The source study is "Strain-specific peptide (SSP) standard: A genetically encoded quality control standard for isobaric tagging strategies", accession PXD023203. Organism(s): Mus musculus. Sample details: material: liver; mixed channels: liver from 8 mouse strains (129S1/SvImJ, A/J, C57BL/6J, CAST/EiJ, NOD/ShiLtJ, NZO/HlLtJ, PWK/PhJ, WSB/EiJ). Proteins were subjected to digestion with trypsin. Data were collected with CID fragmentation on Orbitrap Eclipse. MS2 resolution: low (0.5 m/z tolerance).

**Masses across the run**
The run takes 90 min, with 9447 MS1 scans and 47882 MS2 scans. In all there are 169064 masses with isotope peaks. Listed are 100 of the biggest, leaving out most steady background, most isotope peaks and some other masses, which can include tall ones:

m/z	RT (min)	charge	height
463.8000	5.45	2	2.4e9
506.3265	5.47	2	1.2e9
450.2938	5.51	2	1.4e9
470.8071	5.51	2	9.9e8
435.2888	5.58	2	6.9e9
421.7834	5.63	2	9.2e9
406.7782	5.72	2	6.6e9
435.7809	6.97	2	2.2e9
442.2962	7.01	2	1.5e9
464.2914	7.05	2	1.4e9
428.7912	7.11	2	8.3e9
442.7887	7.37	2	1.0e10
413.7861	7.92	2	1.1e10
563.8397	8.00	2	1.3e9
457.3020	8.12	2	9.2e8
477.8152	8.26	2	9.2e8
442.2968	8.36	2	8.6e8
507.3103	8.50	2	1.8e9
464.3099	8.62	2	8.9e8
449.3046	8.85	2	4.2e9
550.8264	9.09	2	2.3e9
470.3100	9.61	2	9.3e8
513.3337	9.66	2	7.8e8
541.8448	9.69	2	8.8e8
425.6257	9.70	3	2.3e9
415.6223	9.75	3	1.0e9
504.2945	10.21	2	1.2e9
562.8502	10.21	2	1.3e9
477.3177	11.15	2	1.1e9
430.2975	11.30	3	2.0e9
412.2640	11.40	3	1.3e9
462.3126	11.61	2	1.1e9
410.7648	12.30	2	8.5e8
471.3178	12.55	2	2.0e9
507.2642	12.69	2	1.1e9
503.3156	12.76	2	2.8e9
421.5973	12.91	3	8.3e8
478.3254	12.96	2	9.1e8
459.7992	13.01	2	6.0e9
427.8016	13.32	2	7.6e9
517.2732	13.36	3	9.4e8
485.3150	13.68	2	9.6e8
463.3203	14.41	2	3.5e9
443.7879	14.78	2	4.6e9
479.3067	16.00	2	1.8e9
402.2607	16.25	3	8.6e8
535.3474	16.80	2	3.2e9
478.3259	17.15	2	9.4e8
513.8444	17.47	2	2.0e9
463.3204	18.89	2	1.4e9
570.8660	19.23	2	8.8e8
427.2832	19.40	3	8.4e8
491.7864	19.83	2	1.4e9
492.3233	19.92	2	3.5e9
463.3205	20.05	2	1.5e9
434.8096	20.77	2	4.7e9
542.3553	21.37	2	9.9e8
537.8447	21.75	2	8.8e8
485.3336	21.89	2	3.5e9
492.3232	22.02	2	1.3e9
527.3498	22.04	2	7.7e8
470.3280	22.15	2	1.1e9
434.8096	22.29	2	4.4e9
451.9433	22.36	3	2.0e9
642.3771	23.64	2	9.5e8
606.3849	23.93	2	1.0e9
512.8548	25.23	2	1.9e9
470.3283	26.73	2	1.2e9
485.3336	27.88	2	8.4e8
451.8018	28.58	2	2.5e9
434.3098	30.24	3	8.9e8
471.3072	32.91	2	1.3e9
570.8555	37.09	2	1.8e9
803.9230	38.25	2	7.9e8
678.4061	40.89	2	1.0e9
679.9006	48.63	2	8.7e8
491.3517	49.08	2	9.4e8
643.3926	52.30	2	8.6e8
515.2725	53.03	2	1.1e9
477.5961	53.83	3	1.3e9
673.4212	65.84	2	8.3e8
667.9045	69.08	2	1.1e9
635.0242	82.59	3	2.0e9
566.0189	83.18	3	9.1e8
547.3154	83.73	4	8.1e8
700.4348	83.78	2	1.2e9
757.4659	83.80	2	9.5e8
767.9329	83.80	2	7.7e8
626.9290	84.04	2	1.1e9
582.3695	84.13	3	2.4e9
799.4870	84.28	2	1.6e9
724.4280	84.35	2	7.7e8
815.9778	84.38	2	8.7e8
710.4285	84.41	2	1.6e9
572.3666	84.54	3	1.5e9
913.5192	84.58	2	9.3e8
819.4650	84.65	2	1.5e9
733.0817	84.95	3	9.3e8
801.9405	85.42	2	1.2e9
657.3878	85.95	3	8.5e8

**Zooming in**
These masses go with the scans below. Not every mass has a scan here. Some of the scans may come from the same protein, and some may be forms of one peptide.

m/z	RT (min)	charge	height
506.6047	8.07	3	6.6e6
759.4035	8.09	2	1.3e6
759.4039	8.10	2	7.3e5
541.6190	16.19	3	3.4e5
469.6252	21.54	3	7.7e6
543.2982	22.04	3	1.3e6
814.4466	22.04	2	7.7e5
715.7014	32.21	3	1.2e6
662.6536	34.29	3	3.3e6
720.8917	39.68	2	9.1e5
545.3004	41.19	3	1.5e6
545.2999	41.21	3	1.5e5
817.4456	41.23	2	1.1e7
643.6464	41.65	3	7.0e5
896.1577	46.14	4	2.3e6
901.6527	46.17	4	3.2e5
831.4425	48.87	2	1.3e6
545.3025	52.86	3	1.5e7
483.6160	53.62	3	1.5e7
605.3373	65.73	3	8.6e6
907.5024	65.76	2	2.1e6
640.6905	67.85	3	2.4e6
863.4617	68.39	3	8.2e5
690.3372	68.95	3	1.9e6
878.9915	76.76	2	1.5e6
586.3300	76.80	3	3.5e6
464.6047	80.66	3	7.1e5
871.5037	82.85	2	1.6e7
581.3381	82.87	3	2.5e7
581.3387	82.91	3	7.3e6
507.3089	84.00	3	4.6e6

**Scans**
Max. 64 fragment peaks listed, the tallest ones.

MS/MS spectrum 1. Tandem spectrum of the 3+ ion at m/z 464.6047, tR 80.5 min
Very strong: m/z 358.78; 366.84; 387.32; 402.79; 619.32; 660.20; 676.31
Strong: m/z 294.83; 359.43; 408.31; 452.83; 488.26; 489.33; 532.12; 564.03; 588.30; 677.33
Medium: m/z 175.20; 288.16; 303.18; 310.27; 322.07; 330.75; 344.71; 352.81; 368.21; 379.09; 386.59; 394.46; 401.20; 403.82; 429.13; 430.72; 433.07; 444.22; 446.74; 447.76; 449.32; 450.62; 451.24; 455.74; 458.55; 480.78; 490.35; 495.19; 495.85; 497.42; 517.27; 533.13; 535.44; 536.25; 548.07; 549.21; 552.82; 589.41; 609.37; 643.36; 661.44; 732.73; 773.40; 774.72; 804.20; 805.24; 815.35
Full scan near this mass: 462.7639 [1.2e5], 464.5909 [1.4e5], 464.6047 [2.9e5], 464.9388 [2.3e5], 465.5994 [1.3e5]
Ion assignments:
175.20: y1
288.16: y2
310.27: y5 2+
387.32: b5 2+
402.79: y7 2+
458.55: precursor-H2O 3+
488.26: y4
489.33: b2
490.35: b2 M+1
517.27: b7 2+
552.82: b8 2+
588.30: b3
589.41: b3 M+1
609.37: b9 2+
619.32: y5
676.31: y6
677.33: y6 M+1
773.40: b5
Sequences that fit:
* [TMTpro]-ALVQGMEAIR | 99%
Source protein: Indoleamine 2,3-dioxygenase 2 (Ido2, Q8R0V5)

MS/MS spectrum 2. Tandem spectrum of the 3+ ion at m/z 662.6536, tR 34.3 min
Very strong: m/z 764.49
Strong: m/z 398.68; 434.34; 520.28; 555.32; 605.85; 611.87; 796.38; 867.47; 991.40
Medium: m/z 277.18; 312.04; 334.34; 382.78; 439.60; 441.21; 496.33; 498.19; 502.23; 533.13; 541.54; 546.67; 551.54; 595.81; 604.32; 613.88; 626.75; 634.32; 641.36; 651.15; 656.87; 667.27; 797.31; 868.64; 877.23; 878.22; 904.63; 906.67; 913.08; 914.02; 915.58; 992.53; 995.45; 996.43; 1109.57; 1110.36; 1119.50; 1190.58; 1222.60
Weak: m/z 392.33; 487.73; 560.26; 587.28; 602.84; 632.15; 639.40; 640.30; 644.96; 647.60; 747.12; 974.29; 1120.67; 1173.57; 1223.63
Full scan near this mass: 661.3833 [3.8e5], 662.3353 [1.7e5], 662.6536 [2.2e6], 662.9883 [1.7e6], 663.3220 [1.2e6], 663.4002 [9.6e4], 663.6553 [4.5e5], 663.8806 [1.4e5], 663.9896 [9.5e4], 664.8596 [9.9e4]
Ion assignments:
312.04: y2
382.78: y5 2+
392.33: b1
398.68: b4 2+
434.34: b5 2+
441.21: y3
496.33: y7 2+
498.19: b6 2+
502.23: b2-H2O
520.28: b2
555.32: b7 2+
560.26: y8 2+
595.81: y9 2+
602.84: b8-H2O 2+
604.32: y4
611.87: b8 2+
639.40: a3
667.27: b3
764.49: b10-H2O 2+ or y5
796.38: b4
797.31: b4 M+1
867.47: b5
868.64: b5 M+1
906.67: b12 2+
991.40: y7
992.53: y7 M+1
995.45: b6
996.43: b6 M+1
1109.57: b7
1119.50: y8
1120.67: y8 M+1
1190.58: y9
1222.60: b8
1223.63: b8 M+1
Sequences that fit:
* [TMTpro]-SQFEAQNIC[Carbamidomethyl]YEHR | 99%
Source protein: a variant or close relative of Isocitrate dehydrogenase [NADP] cytoplasmic (Idh1, O88844)

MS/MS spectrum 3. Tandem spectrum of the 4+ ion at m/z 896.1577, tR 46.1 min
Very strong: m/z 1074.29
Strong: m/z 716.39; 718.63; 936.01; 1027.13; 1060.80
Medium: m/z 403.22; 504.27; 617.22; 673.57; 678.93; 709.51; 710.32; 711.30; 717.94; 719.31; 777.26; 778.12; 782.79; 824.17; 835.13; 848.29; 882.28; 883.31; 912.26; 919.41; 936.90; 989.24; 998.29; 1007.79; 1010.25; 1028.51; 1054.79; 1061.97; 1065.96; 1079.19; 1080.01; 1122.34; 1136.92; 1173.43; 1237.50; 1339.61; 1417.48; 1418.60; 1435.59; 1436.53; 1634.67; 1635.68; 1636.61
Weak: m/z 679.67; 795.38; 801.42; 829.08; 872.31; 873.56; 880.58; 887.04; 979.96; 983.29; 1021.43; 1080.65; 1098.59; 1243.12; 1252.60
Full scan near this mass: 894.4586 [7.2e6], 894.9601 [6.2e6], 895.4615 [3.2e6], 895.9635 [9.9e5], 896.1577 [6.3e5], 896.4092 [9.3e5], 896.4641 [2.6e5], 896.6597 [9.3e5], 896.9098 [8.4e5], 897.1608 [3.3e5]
Ion assignments:
403.22: y4
504.27: y5
617.22: y6
673.57: b15 3+
716.39: b16 3+
718.63: y14 2+
777.26: y7
778.12: y7 M+1
782.79: y15 2+ or b18 3+
848.29: y8
919.41: y9
936.01: b23 3+
989.24: b24 3+
1007.79: y27 3+
1010.25: b15 2+
1027.13: b25 3+
1060.80: b26 3+
1074.29: b16 2+
1237.50: y12
1243.12: b20-H2O 2+
1417.48: y14-H2O
1435.59: y14
1436.53: y14 M+1
Sequences that fit:
* [TMTpro]-AADAHVDAHYYEQNEQPTGTC[Carbamidomethyl]AAC[Carbamidomethyl]ITGGNR | 99%
Source protein: Adenosine kinase (Adk, P55264)

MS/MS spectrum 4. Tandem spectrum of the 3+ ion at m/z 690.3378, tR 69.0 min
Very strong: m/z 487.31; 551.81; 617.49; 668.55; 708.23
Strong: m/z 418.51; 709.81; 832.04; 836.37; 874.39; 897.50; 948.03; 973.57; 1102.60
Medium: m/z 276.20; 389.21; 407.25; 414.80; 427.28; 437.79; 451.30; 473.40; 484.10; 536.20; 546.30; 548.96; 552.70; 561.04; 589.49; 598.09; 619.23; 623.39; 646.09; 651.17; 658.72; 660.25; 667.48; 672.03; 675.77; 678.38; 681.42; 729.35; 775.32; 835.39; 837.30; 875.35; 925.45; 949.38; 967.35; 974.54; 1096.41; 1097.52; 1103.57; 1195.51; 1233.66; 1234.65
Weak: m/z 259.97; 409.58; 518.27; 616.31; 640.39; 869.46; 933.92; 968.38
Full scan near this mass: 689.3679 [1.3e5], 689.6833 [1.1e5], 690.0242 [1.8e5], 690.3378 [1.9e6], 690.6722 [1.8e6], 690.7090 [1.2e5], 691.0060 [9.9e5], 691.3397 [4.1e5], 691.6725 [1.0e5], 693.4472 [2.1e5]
Ion assignments:
276.20: y2
389.21: y3-H2O
407.25: y3
487.31: b7 2+
536.20: y4
546.30: b2
548.96: y9 2+
551.81: b8 2+
617.49: b9 2+
651.17: y5
681.42: b10 2+
708.23: y6
709.81: b11 2+
775.32: b5
832.04: b13 2+
836.37: y7
837.30: y7 M+1
874.39: b6
875.35: b6 M+1
897.50: b14 2+
948.03: b15 2+
949.38: y8-H2O
967.35: y8
968.38: y8 M+1
973.57: b7
974.54: b7 M+1
1096.41: y9
1097.52: y9 M+1
1102.60: b8
1103.57: b8 M+1
1195.51: y10
1233.66: b9
1234.65: b9 M+1
Sequences that fit:
* [TMTpro]-IQGGS[Formyl]VVEMQGDEMTR | 85%
Source protein: Isocitrate dehydrogenase [NADP] cytoplasmic (Idh1, O88844)

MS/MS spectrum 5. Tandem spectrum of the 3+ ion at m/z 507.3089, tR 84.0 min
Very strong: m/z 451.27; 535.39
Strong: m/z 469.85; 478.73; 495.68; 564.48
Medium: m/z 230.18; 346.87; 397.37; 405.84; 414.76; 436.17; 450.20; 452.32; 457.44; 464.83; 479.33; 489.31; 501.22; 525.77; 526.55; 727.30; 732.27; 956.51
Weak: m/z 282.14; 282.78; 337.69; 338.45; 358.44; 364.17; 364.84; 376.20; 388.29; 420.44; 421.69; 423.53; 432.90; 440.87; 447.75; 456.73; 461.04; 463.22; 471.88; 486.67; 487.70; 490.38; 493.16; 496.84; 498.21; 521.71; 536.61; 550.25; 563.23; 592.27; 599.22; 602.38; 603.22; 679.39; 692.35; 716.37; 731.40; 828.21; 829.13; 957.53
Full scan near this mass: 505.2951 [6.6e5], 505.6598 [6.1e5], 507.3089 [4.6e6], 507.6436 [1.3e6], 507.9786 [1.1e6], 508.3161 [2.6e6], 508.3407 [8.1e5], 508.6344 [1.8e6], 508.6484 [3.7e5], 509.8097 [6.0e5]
Ion assignments:
397.37: y4 2+
405.84: b4-H2O 2+
414.76: b4 2+
451.27: y1
469.85: b5-H2O 2+
478.73: b5 2+
501.22: precursor-H2O 3+
564.48: y2
727.30: b3
956.51: b5
957.53: b5 M+1
Sequences that fit:
* [TMTpro]-FFQTQIK[TMTpro] | 99%
Source protein: Long-chain-fatty-acid--CoA ligase 5 (Acsl5, Q8JZR0)

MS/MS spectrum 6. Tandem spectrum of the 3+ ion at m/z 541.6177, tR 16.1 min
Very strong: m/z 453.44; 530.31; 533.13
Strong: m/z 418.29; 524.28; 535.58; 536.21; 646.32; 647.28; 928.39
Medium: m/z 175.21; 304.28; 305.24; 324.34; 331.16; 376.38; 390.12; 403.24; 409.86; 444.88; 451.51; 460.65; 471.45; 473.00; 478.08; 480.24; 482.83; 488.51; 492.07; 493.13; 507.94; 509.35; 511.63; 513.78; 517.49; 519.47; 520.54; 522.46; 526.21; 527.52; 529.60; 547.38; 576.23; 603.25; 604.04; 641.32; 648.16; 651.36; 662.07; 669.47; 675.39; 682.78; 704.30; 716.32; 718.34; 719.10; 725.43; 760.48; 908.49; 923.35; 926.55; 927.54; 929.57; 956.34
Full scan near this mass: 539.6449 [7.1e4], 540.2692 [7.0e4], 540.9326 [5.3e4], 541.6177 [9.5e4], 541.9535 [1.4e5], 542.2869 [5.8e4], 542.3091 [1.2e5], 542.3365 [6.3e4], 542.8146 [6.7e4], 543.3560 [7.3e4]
Ion assignments:
175.21: y1
331.16: y3
403.24: y8 2+
418.29: y4 or b1
453.44: b7 2+
524.28: y11 2+
535.58: precursor-H2O 3+
547.38: y5
576.23: b3
603.25: y13 2+ or b10 2+
647.28: b4 or b11 2+
675.39: b12 2+
704.30: b5
718.34: y7
Sequences that fit:
* [TMTpro]-ISAAGNSGNESGVR | 99%
Source protein: Interferon-induced helicase C domain-containing protein 1 (Ifih1, Q8R5F7)

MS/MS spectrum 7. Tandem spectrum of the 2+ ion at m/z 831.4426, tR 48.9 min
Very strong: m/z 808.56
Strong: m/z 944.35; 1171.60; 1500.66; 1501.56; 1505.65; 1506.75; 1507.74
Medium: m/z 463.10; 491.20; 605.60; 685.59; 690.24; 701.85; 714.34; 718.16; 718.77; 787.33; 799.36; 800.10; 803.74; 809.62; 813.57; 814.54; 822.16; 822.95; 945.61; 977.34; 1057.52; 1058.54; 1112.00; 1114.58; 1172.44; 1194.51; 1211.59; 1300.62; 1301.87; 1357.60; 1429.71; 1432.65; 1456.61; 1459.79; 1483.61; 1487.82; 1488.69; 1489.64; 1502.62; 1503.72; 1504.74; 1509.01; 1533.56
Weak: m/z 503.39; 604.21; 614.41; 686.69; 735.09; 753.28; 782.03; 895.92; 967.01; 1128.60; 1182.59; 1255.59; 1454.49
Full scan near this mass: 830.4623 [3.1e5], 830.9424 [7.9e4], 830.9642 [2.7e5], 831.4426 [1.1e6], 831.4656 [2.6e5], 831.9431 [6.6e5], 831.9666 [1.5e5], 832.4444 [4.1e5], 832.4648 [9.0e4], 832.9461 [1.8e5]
Ion assignments:
463.10: a2
491.20: b2
604.21: y5
690.24: a5
718.16: y6
822.16: precursor-H2O 2+
944.35: y8
1057.52: y9
1114.58: y10
1171.60: y11
1172.44: y11 M+1
1300.62: y12
1459.79: a12
1487.82: b12
1488.69: b12 M+1
Sequences that fit:
* [TMTpro]-GEGGILINS[Formyl]QGER | 75%
Source protein: Succinate dehydrogenase [ubiquinone] flavoprotein subunit, mitochondrial (Sdha, Q8K2B3), if the peptide is right

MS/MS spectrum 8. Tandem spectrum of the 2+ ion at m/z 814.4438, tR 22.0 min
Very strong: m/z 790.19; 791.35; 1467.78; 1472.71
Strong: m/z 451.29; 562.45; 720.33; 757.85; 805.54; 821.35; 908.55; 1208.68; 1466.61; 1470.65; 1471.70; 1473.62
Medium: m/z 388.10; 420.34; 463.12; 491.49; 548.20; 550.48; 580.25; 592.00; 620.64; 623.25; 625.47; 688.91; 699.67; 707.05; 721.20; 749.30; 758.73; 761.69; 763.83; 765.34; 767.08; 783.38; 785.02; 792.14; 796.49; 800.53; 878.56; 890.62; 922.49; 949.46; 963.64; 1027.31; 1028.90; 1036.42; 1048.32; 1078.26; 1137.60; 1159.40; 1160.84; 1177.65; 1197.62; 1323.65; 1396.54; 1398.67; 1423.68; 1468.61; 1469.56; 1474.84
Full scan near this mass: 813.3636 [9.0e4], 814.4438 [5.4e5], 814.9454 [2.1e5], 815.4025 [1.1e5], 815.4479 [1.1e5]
Ion assignments:
420.34: b1
451.29: y1
580.25: y2
805.54: precursor-H2O 2+
821.35: b5
922.49: y5
949.46: b6
1036.42: y6
1137.60: y7
1177.65: b8
1208.68: y8
Sequences that fit:
* [TMTpro]-DATNDQVT[Formyl]K[TMTpro] | 90%
Source protein: Isocitrate dehydrogenase [NADP] cytoplasmic (Idh1, O88844)

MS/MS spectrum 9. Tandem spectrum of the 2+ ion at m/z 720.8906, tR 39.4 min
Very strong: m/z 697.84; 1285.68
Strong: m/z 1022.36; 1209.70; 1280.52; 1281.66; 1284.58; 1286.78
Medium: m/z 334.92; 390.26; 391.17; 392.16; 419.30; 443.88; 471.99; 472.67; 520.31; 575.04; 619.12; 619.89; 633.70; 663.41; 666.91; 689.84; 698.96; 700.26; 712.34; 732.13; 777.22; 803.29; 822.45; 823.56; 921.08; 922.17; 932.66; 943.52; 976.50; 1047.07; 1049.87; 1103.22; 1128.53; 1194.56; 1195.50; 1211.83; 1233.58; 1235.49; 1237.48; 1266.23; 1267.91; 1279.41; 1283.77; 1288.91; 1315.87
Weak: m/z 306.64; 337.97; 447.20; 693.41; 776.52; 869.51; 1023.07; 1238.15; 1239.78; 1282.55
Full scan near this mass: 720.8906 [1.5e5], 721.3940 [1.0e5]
Ion assignments:
391.17: a1
419.30: b1
520.31: b2
803.29: b5
822.45: y8
823.56: y8 M+1
932.66: b6
1022.36: y10
1209.70: b9
Sequences that fit:
* [TMTpro]-NTVIAT[Formyl]GGYGR | 90%
Source protein: Succinate dehydrogenase [ubiquinone] flavoprotein subunit, mitochondrial (Sdha, Q8K2B3)

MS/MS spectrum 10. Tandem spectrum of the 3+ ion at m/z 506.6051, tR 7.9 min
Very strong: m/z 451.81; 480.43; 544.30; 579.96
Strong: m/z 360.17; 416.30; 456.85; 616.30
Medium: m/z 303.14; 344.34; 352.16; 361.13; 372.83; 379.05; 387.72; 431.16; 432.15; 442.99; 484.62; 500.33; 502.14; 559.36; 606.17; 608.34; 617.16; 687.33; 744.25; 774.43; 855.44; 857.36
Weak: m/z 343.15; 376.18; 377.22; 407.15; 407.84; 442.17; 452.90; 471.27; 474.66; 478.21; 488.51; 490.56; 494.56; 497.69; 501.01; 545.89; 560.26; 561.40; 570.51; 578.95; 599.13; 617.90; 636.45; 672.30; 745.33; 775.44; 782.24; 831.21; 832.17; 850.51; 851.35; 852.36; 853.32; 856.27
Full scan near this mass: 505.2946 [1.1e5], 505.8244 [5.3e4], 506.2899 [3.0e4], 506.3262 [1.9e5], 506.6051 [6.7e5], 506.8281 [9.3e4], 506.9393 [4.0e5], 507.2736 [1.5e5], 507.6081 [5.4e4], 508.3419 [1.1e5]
Ion assignments:
303.14: y2
344.34: y8 2+
352.16: b4 2+
360.17: y3
361.13: y3 M+1
372.83: y9 2+
376.18: b1
387.72: b5 2+
416.30: b6 2+
431.16: y4
432.15: y4 M+1
442.99: b7-H2O 2+
451.81: b7 2+
456.85: y11 2+
480.43: b8 2+
544.30: b10 2+
559.36: y6
560.26: y6 M+1
579.96: b11 2+
606.17: b3
608.34: b12 2+
616.30: y7
617.16: y7 M+1
687.33: y8
774.43: b5
775.44: b5 M+1
Sequences that fit:
* [TMTpro]-ATEPAGAGGAAGQR | 99%
Source protein: Solute carrier family 35 (UDP-N-acetylglucosamine (UDP-GlcNAc) transporter), member 3 (Slc35a3, E9Q3V2)

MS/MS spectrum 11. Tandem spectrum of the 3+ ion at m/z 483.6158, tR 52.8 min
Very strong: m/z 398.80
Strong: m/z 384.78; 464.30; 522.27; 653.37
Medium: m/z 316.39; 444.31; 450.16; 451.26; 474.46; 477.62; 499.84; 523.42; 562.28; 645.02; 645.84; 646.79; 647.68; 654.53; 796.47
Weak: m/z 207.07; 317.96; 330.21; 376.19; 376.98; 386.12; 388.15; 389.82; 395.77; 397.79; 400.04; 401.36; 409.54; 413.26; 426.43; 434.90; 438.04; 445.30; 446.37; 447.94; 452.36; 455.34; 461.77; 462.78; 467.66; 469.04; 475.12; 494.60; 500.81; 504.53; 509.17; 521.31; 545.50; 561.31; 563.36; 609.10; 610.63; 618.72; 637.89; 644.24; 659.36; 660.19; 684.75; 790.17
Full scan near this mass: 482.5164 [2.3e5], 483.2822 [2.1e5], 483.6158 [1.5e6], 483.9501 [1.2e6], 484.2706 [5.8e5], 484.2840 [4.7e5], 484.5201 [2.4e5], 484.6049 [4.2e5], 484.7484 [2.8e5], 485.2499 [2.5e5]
Ion assignments:
376.19: b1
398.80: b4 2+
444.31: y5 2+
451.26: y1
452.36: y1 M+1
464.30: b5 2+
499.84: b6 2+
522.27: y2
523.42: y2 M+1
562.28: b2
563.36: b2 M+1
653.37: y3
654.53: y3 M+1
659.36: b3
660.19: b3 M+1
796.47: b4
Sequences that fit:
* [TMTpro]-AWPHMAK[TMTpro] | 99%
Source protein: Triokinase/FMN cyclase (Tkfc, Q8VC30)

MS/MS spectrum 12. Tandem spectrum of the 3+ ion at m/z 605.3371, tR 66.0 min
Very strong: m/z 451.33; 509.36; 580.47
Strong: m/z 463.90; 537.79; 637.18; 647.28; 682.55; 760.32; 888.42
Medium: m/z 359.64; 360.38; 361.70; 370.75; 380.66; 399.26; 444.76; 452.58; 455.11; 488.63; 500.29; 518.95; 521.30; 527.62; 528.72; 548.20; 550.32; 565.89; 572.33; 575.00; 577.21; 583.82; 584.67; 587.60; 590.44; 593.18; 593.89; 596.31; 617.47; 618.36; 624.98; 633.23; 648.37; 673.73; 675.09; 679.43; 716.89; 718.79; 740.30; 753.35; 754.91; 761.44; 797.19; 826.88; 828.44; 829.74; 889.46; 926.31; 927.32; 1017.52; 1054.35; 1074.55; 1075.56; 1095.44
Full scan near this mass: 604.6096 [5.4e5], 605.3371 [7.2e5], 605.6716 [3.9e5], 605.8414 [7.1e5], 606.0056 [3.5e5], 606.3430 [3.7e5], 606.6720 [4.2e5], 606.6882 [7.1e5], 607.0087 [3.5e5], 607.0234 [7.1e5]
Ion assignments:
370.75: y3 2+
380.66: b5 2+
399.26: y4 2+
444.76: b6 2+
451.33: y1
463.90: y5 2+
509.36: b7 2+
527.62: y6 2+
537.79: b8 2+
548.20: b3
580.47: y2
624.98: y8-H2O 2+
647.28: b4
648.37: b4 M+1
682.55: b10 2+
740.30: y3
760.32: b5
761.44: b5 M+1
797.19: y4
888.42: b6
889.46: b6 M+1
926.31: y5
927.32: y5 M+1
1017.52: b7
1054.35: y6
1074.55: b8
Sequences that fit:
* [TMTpro]-VGSVLQEGC[Carbamidomethyl]EK[TMTpro] | 99%
Source protein: Succinate dehydrogenase [ubiquinone] flavoprotein subunit, mitochondrial (Sdha, Q8K2B3)

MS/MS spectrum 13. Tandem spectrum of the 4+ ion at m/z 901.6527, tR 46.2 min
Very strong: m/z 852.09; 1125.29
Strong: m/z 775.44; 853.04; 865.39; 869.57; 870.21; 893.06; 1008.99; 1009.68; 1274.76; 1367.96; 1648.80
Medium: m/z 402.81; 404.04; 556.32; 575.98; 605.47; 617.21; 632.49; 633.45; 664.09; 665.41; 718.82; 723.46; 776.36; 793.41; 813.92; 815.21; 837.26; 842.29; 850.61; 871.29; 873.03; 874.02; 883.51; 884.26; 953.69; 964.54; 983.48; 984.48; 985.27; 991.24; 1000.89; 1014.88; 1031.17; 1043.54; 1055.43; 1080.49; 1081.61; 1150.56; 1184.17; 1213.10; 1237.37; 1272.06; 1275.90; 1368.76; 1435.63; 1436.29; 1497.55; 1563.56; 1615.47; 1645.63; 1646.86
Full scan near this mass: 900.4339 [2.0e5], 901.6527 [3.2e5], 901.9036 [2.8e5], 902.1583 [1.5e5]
Ion assignments:
605.47: a4
617.21: y6
633.45: b4
850.61: y22 3+
869.57: b6
984.48: b7
1008.99: y27-H2O 3+
1043.54: y19 2+
1055.43: b8
1125.29: y20 2+
1184.17: b18 2+
1237.37: y12
1367.96: y24 2+
1435.63: y14
Sequences that fit:
* [TMTpro]-AADAHVDAHYYEQNEQPTGTC[Carbamidomethyl]AAC[Carbamidomethyl]ITGGNR + a sodium ion in place of a proton (+21.982 Da) (site open) | 40%
Source protein: Adenosine kinase (Adk, P55264), if the peptide is right

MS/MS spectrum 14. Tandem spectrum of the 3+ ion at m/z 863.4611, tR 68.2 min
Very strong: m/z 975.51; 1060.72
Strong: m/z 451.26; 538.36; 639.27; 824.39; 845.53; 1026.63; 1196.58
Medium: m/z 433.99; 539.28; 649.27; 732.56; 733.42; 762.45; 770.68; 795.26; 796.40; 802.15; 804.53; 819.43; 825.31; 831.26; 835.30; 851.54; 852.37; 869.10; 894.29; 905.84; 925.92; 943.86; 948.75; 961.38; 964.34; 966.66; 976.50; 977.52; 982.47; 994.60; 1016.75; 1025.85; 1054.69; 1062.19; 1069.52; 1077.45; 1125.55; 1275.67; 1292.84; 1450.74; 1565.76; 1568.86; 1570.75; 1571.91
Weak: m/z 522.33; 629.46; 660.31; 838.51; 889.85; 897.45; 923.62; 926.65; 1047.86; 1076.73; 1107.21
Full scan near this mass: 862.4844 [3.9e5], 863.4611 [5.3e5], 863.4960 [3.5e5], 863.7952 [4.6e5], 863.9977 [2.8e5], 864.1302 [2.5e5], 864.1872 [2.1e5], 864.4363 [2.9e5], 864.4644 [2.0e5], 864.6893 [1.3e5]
Ion assignments:
451.26: y1
538.36: y2
539.28: y2 M+1
639.27: y3
732.56: y13 2+
795.26: y5
796.40: y5 M+1
802.15: b5
824.39: b14-H2O 2+
835.30: y6-NH3
845.53: y15 2+
869.10: b15 2+
894.29: y16 2+
897.45: b16 2+
923.62: y7
925.92: b17 2+
966.66: b18-H2O 2+
975.51: b18 2+
994.60: y8
1025.85: b19 2+
1060.72: b20-H2O 2+
1069.52: b20 2+
1077.45: y9-H2O
1107.21: y20 2+
1125.55: b8
1196.58: b9
1275.67: b10-H2O
Sequences that fit:
* [TMTpro]-AAPT[Formyl]EPPEAPEATAAGGVTSK[TMTpro] | 85%
Source protein: Triokinase/FMN cyclase (Tkfc, Q8VC30)

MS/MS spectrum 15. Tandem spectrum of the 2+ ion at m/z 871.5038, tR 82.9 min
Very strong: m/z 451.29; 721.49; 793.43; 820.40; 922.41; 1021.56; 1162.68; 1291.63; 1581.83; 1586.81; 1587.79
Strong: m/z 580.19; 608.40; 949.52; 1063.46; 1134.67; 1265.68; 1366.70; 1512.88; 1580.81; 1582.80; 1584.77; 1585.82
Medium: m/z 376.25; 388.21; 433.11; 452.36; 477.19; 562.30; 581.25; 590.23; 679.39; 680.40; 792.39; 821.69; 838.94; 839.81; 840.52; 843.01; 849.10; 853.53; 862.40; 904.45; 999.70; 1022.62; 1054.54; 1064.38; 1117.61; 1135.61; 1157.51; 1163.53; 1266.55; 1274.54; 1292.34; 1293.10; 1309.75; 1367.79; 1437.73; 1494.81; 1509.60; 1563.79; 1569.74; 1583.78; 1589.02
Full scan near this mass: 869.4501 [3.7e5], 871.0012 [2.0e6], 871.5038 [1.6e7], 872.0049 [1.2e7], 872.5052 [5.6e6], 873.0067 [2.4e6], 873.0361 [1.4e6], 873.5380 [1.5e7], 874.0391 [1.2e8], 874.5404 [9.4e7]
Ion assignments:
376.25: b1
451.29: y1
452.36: y1 M+1
477.19: b2
562.30: y2-H2O
580.19: y2 or a3
590.23: b3-H2O
608.40: b3
679.39: y3
680.40: y3 M+1
721.49: b4
793.43: y4
820.40: b5
862.40: precursor-H2O 2+
904.45: y5-H2O
922.41: y5
949.52: b6
1021.56: y6
1022.62: y6 M+1
1063.46: b7
1064.38: b7 M+1
1117.61: y7-NH3
1134.67: y7
1135.61: y7 M+1
1162.68: b8
1163.53: b8 M+1
1265.68: y8
1266.55: y8 M+1
1274.54: b9-NH3
1291.63: b9
1366.70: y9
1367.79: y9 M+1
Sequences that fit:
* [TMTpro]-ATMLVENVEK[TMTpro] | 99%
Source protein: Long-chain-fatty-acid--CoA ligase 5 (Acsl5, Q8JZR0)

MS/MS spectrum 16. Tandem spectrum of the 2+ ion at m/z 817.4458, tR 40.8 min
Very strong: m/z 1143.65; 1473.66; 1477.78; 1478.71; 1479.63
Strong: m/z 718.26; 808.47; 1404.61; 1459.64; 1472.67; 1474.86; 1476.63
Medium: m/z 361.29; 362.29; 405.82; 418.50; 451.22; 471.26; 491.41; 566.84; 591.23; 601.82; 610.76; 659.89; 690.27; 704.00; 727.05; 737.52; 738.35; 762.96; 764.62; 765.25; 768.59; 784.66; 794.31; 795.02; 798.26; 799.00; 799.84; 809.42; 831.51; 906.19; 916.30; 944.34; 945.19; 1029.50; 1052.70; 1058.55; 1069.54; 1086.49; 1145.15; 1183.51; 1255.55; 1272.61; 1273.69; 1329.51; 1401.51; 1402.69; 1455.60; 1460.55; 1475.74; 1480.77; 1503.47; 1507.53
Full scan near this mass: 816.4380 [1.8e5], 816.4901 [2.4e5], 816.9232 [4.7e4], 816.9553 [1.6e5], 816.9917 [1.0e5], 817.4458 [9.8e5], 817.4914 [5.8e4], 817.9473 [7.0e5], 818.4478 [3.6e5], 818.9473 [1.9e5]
Ion assignments:
361.29: y3
362.29: b1
471.26: y4-H2O
491.41: b2
690.27: y6
718.26: b5
808.47: precursor-H2O 2+
831.51: b6
916.30: y8
944.34: b7
945.19: b7 M+1
1029.50: y9
1058.55: b8
1069.54: y10-NH3
1086.49: y10
1143.65: y11
1255.55: b10-H2O or y12-NH3
1272.61: y12
1459.64: b12
1460.55: b12 M+1
Sequences that fit:
* [TMTpro]-GEGGILINSQGER | 99%
Source protein: Succinate dehydrogenase [ubiquinone] flavoprotein subunit, mitochondrial (Sdha, Q8K2B3)

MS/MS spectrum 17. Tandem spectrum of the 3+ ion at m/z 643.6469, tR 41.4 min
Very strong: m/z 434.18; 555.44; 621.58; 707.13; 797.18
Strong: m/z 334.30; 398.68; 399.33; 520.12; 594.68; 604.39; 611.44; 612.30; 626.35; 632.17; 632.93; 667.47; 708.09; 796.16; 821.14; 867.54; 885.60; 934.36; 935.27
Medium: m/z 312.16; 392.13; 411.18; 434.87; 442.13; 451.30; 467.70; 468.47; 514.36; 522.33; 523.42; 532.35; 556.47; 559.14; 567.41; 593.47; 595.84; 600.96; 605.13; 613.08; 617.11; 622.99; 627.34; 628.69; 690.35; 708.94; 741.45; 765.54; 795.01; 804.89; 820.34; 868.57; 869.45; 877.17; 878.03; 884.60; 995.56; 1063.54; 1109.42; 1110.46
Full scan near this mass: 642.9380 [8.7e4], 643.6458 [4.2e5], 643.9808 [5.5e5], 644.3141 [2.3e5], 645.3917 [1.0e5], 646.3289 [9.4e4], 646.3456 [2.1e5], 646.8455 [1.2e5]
Relative to scan 2, the neutral mass is about 57.02 Da lighter. The peaks in common include scan 2's b2, b3, b5, b6, b7, b7 2+, y2 and y4. Moved by the same mass, divided by the ion's charge: that scan's b12 2+ to 878.03, y7 to 934.36, y7 2+ to 467.70, y9 2+ to 567.41.
Ion assignments:
312.16: y2
392.13: b1
411.18: y6 2+
467.70: y7 2+
520.12: b2
555.44: b7 2+
567.41: y9 2+
604.39: y4
632.17: y10 2+
667.47: b3
707.13: y5
708.09: y5 M+1
820.34: y6
867.54: b5
868.57: b5 M+1
878.03: b12 2+
934.36: y7
935.27: y7 M+1
995.56: b6
1109.42: b7
Sequences that fit:
* [TMTpro]-SQFEAQNICYEHR | 99%
Source protein: a variant or close relative of Isocitrate dehydrogenase [NADP] cytoplasmic (Idh1, O88844)

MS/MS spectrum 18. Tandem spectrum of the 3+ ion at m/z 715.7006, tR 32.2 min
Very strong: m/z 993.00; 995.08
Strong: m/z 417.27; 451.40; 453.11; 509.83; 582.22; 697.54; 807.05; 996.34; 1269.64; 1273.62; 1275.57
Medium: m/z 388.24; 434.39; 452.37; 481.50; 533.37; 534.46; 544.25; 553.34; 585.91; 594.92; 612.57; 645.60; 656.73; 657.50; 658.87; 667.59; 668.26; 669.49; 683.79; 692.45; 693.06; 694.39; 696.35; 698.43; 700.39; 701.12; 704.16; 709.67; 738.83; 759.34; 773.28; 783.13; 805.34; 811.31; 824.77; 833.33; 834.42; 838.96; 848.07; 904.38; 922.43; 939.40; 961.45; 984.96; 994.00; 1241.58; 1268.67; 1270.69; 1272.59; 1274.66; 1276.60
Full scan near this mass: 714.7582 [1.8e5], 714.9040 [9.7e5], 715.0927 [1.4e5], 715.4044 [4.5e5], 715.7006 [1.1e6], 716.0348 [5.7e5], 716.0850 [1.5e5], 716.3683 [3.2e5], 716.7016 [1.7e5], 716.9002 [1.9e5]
Ion assignments:
417.27: b4 2+
451.40: y1
452.37: y1 M+1
481.50: b6 2+
509.83: b7 2+
533.37: b2
534.46: b2 M+1
553.34: b8 2+
582.22: y2
656.73: y10 2+
668.26: b10 2+ or a3
696.35: b3
697.54: y3
698.43: y3 M+1
807.05: y12 2+
811.31: y4
833.33: b4
834.42: b4 M+1
848.07: b13 2+
904.38: b5
922.43: y5-NH3
939.40: y5
961.45: b6
1241.58: y9
Sequences that fit:
* [TMTpro]-VEYHAGGSTQNS[Formyl]MK[TMTpro] | 75%
Source protein: Adenosine kinase (Adk, P55264), if the peptide is right

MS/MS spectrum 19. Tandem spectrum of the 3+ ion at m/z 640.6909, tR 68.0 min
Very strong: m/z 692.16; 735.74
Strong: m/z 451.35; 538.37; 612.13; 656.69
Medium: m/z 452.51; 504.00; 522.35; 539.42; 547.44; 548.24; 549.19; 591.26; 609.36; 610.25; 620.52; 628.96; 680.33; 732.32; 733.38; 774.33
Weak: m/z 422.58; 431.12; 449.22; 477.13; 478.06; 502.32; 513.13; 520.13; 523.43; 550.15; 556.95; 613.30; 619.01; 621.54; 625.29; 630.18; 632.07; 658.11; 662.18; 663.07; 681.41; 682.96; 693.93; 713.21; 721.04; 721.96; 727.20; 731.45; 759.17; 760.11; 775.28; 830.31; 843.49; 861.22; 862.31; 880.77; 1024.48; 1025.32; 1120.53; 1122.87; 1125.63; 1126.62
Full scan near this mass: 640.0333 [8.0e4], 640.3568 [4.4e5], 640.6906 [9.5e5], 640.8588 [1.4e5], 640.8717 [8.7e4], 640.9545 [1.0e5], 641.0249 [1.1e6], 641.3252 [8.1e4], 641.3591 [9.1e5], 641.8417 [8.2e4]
Ion assignments:
451.35: y1
452.51: y1 M+1
504.00: b7-H2O 2+
538.37: y2
539.42: y2 M+1
547.44: b8-H2O 2+
591.26: y3-H2O
609.36: y3
610.25: y3 M+1
612.13: b9-H2O 2+
656.69: b10 2+
680.33: y4
681.41: y4 M+1
692.16: b11 2+
735.74: b12 2+
774.33: b5
775.28: b5 M+1
1024.48: b7
Sequences that fit:
* [TMTpro]-GAEVLSYSEAASK[TMTpro] | 99%
Source protein: Metalloreductase STEAP4 (Steap4, Q923B6)

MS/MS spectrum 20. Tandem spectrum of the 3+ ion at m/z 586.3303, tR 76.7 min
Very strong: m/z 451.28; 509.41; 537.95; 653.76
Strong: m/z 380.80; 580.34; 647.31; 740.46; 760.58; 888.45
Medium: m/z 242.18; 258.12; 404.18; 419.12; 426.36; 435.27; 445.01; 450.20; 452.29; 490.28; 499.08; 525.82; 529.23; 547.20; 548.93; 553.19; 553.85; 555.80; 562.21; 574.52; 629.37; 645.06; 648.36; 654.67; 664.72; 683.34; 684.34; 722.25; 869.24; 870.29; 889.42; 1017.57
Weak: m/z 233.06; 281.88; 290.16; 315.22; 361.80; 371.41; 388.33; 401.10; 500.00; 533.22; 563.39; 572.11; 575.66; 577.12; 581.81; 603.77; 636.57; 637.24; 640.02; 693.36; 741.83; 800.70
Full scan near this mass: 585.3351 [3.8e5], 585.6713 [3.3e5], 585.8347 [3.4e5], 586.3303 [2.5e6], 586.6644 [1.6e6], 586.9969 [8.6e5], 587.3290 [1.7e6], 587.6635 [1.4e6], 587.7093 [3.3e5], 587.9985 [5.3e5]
Against scan 12, this peptide measures about 57.02 Da lighter. The peaks in common include scan 12's b5 2+, b6, b6 2+, b7, b7 2+, b8 2+, y1 and y2. Shifted by that mass, divided by the ion's charge: scan 12's b10 2+ to 653.76, y3 to 683.34, y4 to 740.46, y5 to 869.24, y5 2+ to 435.27.
Ion assignments:
380.80: b5 2+
404.18: b1
435.27: y5 2+
445.01: b6 2+
451.28: y1
452.29: y1 M+1
490.28: y6-H2O 2+
499.08: y6 2+
509.41: b7 2+
537.95: b8 2+
555.80: y7 2+
562.21: y2-H2O
580.34: y2
629.37: b4-H2O
645.06: b10-H2O 2+
647.31: b4
648.36: b4 M+1
653.76: b10 2+
683.34: y3
684.34: y3 M+1
740.46: y4
760.58: b5
869.24: y5
870.29: y5 M+1
888.45: b6
889.42: b6 M+1
1017.57: b7
Sequences that fit:
* [TMTpro]-VGSVLQEGCEK[TMTpro] | 99%
Source protein: Succinate dehydrogenase [ubiquinone] flavoprotein subunit, mitochondrial (Sdha, Q8K2B3)

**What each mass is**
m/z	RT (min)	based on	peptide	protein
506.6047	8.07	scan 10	[TMTpro]-ATEPAGAGGAAGQR	Slc35a3
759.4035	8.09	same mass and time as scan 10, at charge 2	[TMTpro]-ATEPAGAGGAAGQR	Slc35a3
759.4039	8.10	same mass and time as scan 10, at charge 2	[TMTpro]-ATEPAGAGGAAGQR	Slc35a3
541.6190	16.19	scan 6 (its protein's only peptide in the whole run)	[TMTpro]-ISAAGNSGNESGVR	Ifih1 (rests on one peptide)
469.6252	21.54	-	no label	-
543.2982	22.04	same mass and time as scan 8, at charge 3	[TMTpro]-DATNDQVT[Formyl]K[TMTpro]	Idh1
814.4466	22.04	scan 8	[TMTpro]-DATNDQVT[Formyl]K[TMTpro]	Idh1
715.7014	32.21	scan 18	[TMTpro]-VEYHAGGSTQNS[Formyl]MK[TMTpro] (uncertain)	Adk, if the peptide is right
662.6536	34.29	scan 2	[TMTpro]-SQFEAQNIC[Carbamidomethyl]YEHR	a variant or close relative of Idh1
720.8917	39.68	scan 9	[TMTpro]-NTVIAT[Formyl]GGYGR	Sdha
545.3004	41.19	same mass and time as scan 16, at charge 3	[TMTpro]-GEGGILINSQGER	Sdha
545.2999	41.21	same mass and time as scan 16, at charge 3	[TMTpro]-GEGGILINSQGER	Sdha
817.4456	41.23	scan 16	[TMTpro]-GEGGILINSQGER	Sdha
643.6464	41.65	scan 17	[TMTpro]-SQFEAQNICYEHR	a variant or close relative of Idh1
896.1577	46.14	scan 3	[TMTpro]-AADAHVDAHYYEQNEQPTGTC[Carbamidomethyl]AAC[Carbamidomethyl]ITGGNR	Adk
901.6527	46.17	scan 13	[TMTpro]-AADAHVDAHYYEQNEQPTGTC[Carbamidomethyl]AAC[Carbamidomethyl]ITGGNR plus a sodium ion in place of a proton (+21.982 Da), site not determined (only a guess)	Adk, if the peptide is right
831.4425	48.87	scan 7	[TMTpro]-GEGGILINS[Formyl]QGER (uncertain)	Sdha, if the peptide is right
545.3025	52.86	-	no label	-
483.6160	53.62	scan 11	[TMTpro]-AWPHMAK[TMTpro]	Tkfc
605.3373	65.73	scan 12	[TMTpro]-VGSVLQEGC[Carbamidomethyl]EK[TMTpro]	Sdha
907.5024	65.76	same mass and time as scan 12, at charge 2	[TMTpro]-VGSVLQEGC[Carbamidomethyl]EK[TMTpro]	Sdha
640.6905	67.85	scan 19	[TMTpro]-GAEVLSYSEAASK[TMTpro]	Steap4
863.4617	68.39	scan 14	[TMTpro]-AAPT[Formyl]EPPEAPEATAAGGVTSK[TMTpro]	Tkfc
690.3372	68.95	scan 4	[TMTpro]-IQGGS[Formyl]VVEMQGDEMTR	Idh1
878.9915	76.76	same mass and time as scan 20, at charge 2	[TMTpro]-VGSVLQEGCEK[TMTpro]	Sdha
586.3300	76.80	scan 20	[TMTpro]-VGSVLQEGCEK[TMTpro]	Sdha
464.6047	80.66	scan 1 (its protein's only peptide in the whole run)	[TMTpro]-ALVQGMEAIR	Ido2 (rests on one peptide)
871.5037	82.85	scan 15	[TMTpro]-ATMLVENVEK[TMTpro]	Acsl5
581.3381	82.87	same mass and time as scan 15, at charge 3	[TMTpro]-ATMLVENVEK[TMTpro]	Acsl5
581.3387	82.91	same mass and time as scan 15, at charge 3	[TMTpro]-ATMLVENVEK[TMTpro]	Acsl5
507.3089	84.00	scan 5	[TMTpro]-FFQTQIK[TMTpro]	Acsl5

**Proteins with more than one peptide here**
- Scans 2, 4, 8 and 17: 3 peptides of Isocitrate dehydrogenase [NADP] cytoplasmic (Idh1, O88844) or of its close relatives.
- Scans 5 and 15: 2 peptides of Long-chain-fatty-acid--CoA ligase 5 (Acsl5, Q8JZR0). These scans cover residues 191-200 and 669-675 of its 683 residues.
- Scans 9, 12, 16 and 20: 3 peptides of Succinate dehydrogenase [ubiquinone] flavoprotein subunit, mitochondrial (Sdha, Q8K2B3). These scans cover residues 251-261, 313-325 and 528-538 of its 664 residues. Scan 7 may belong here too.
- Scans 11 and 14: 2 peptides of Triokinase/FMN cyclase (Tkfc, Q8VC30). These scans cover residues 335-341 and 352-372 of its 578 residues.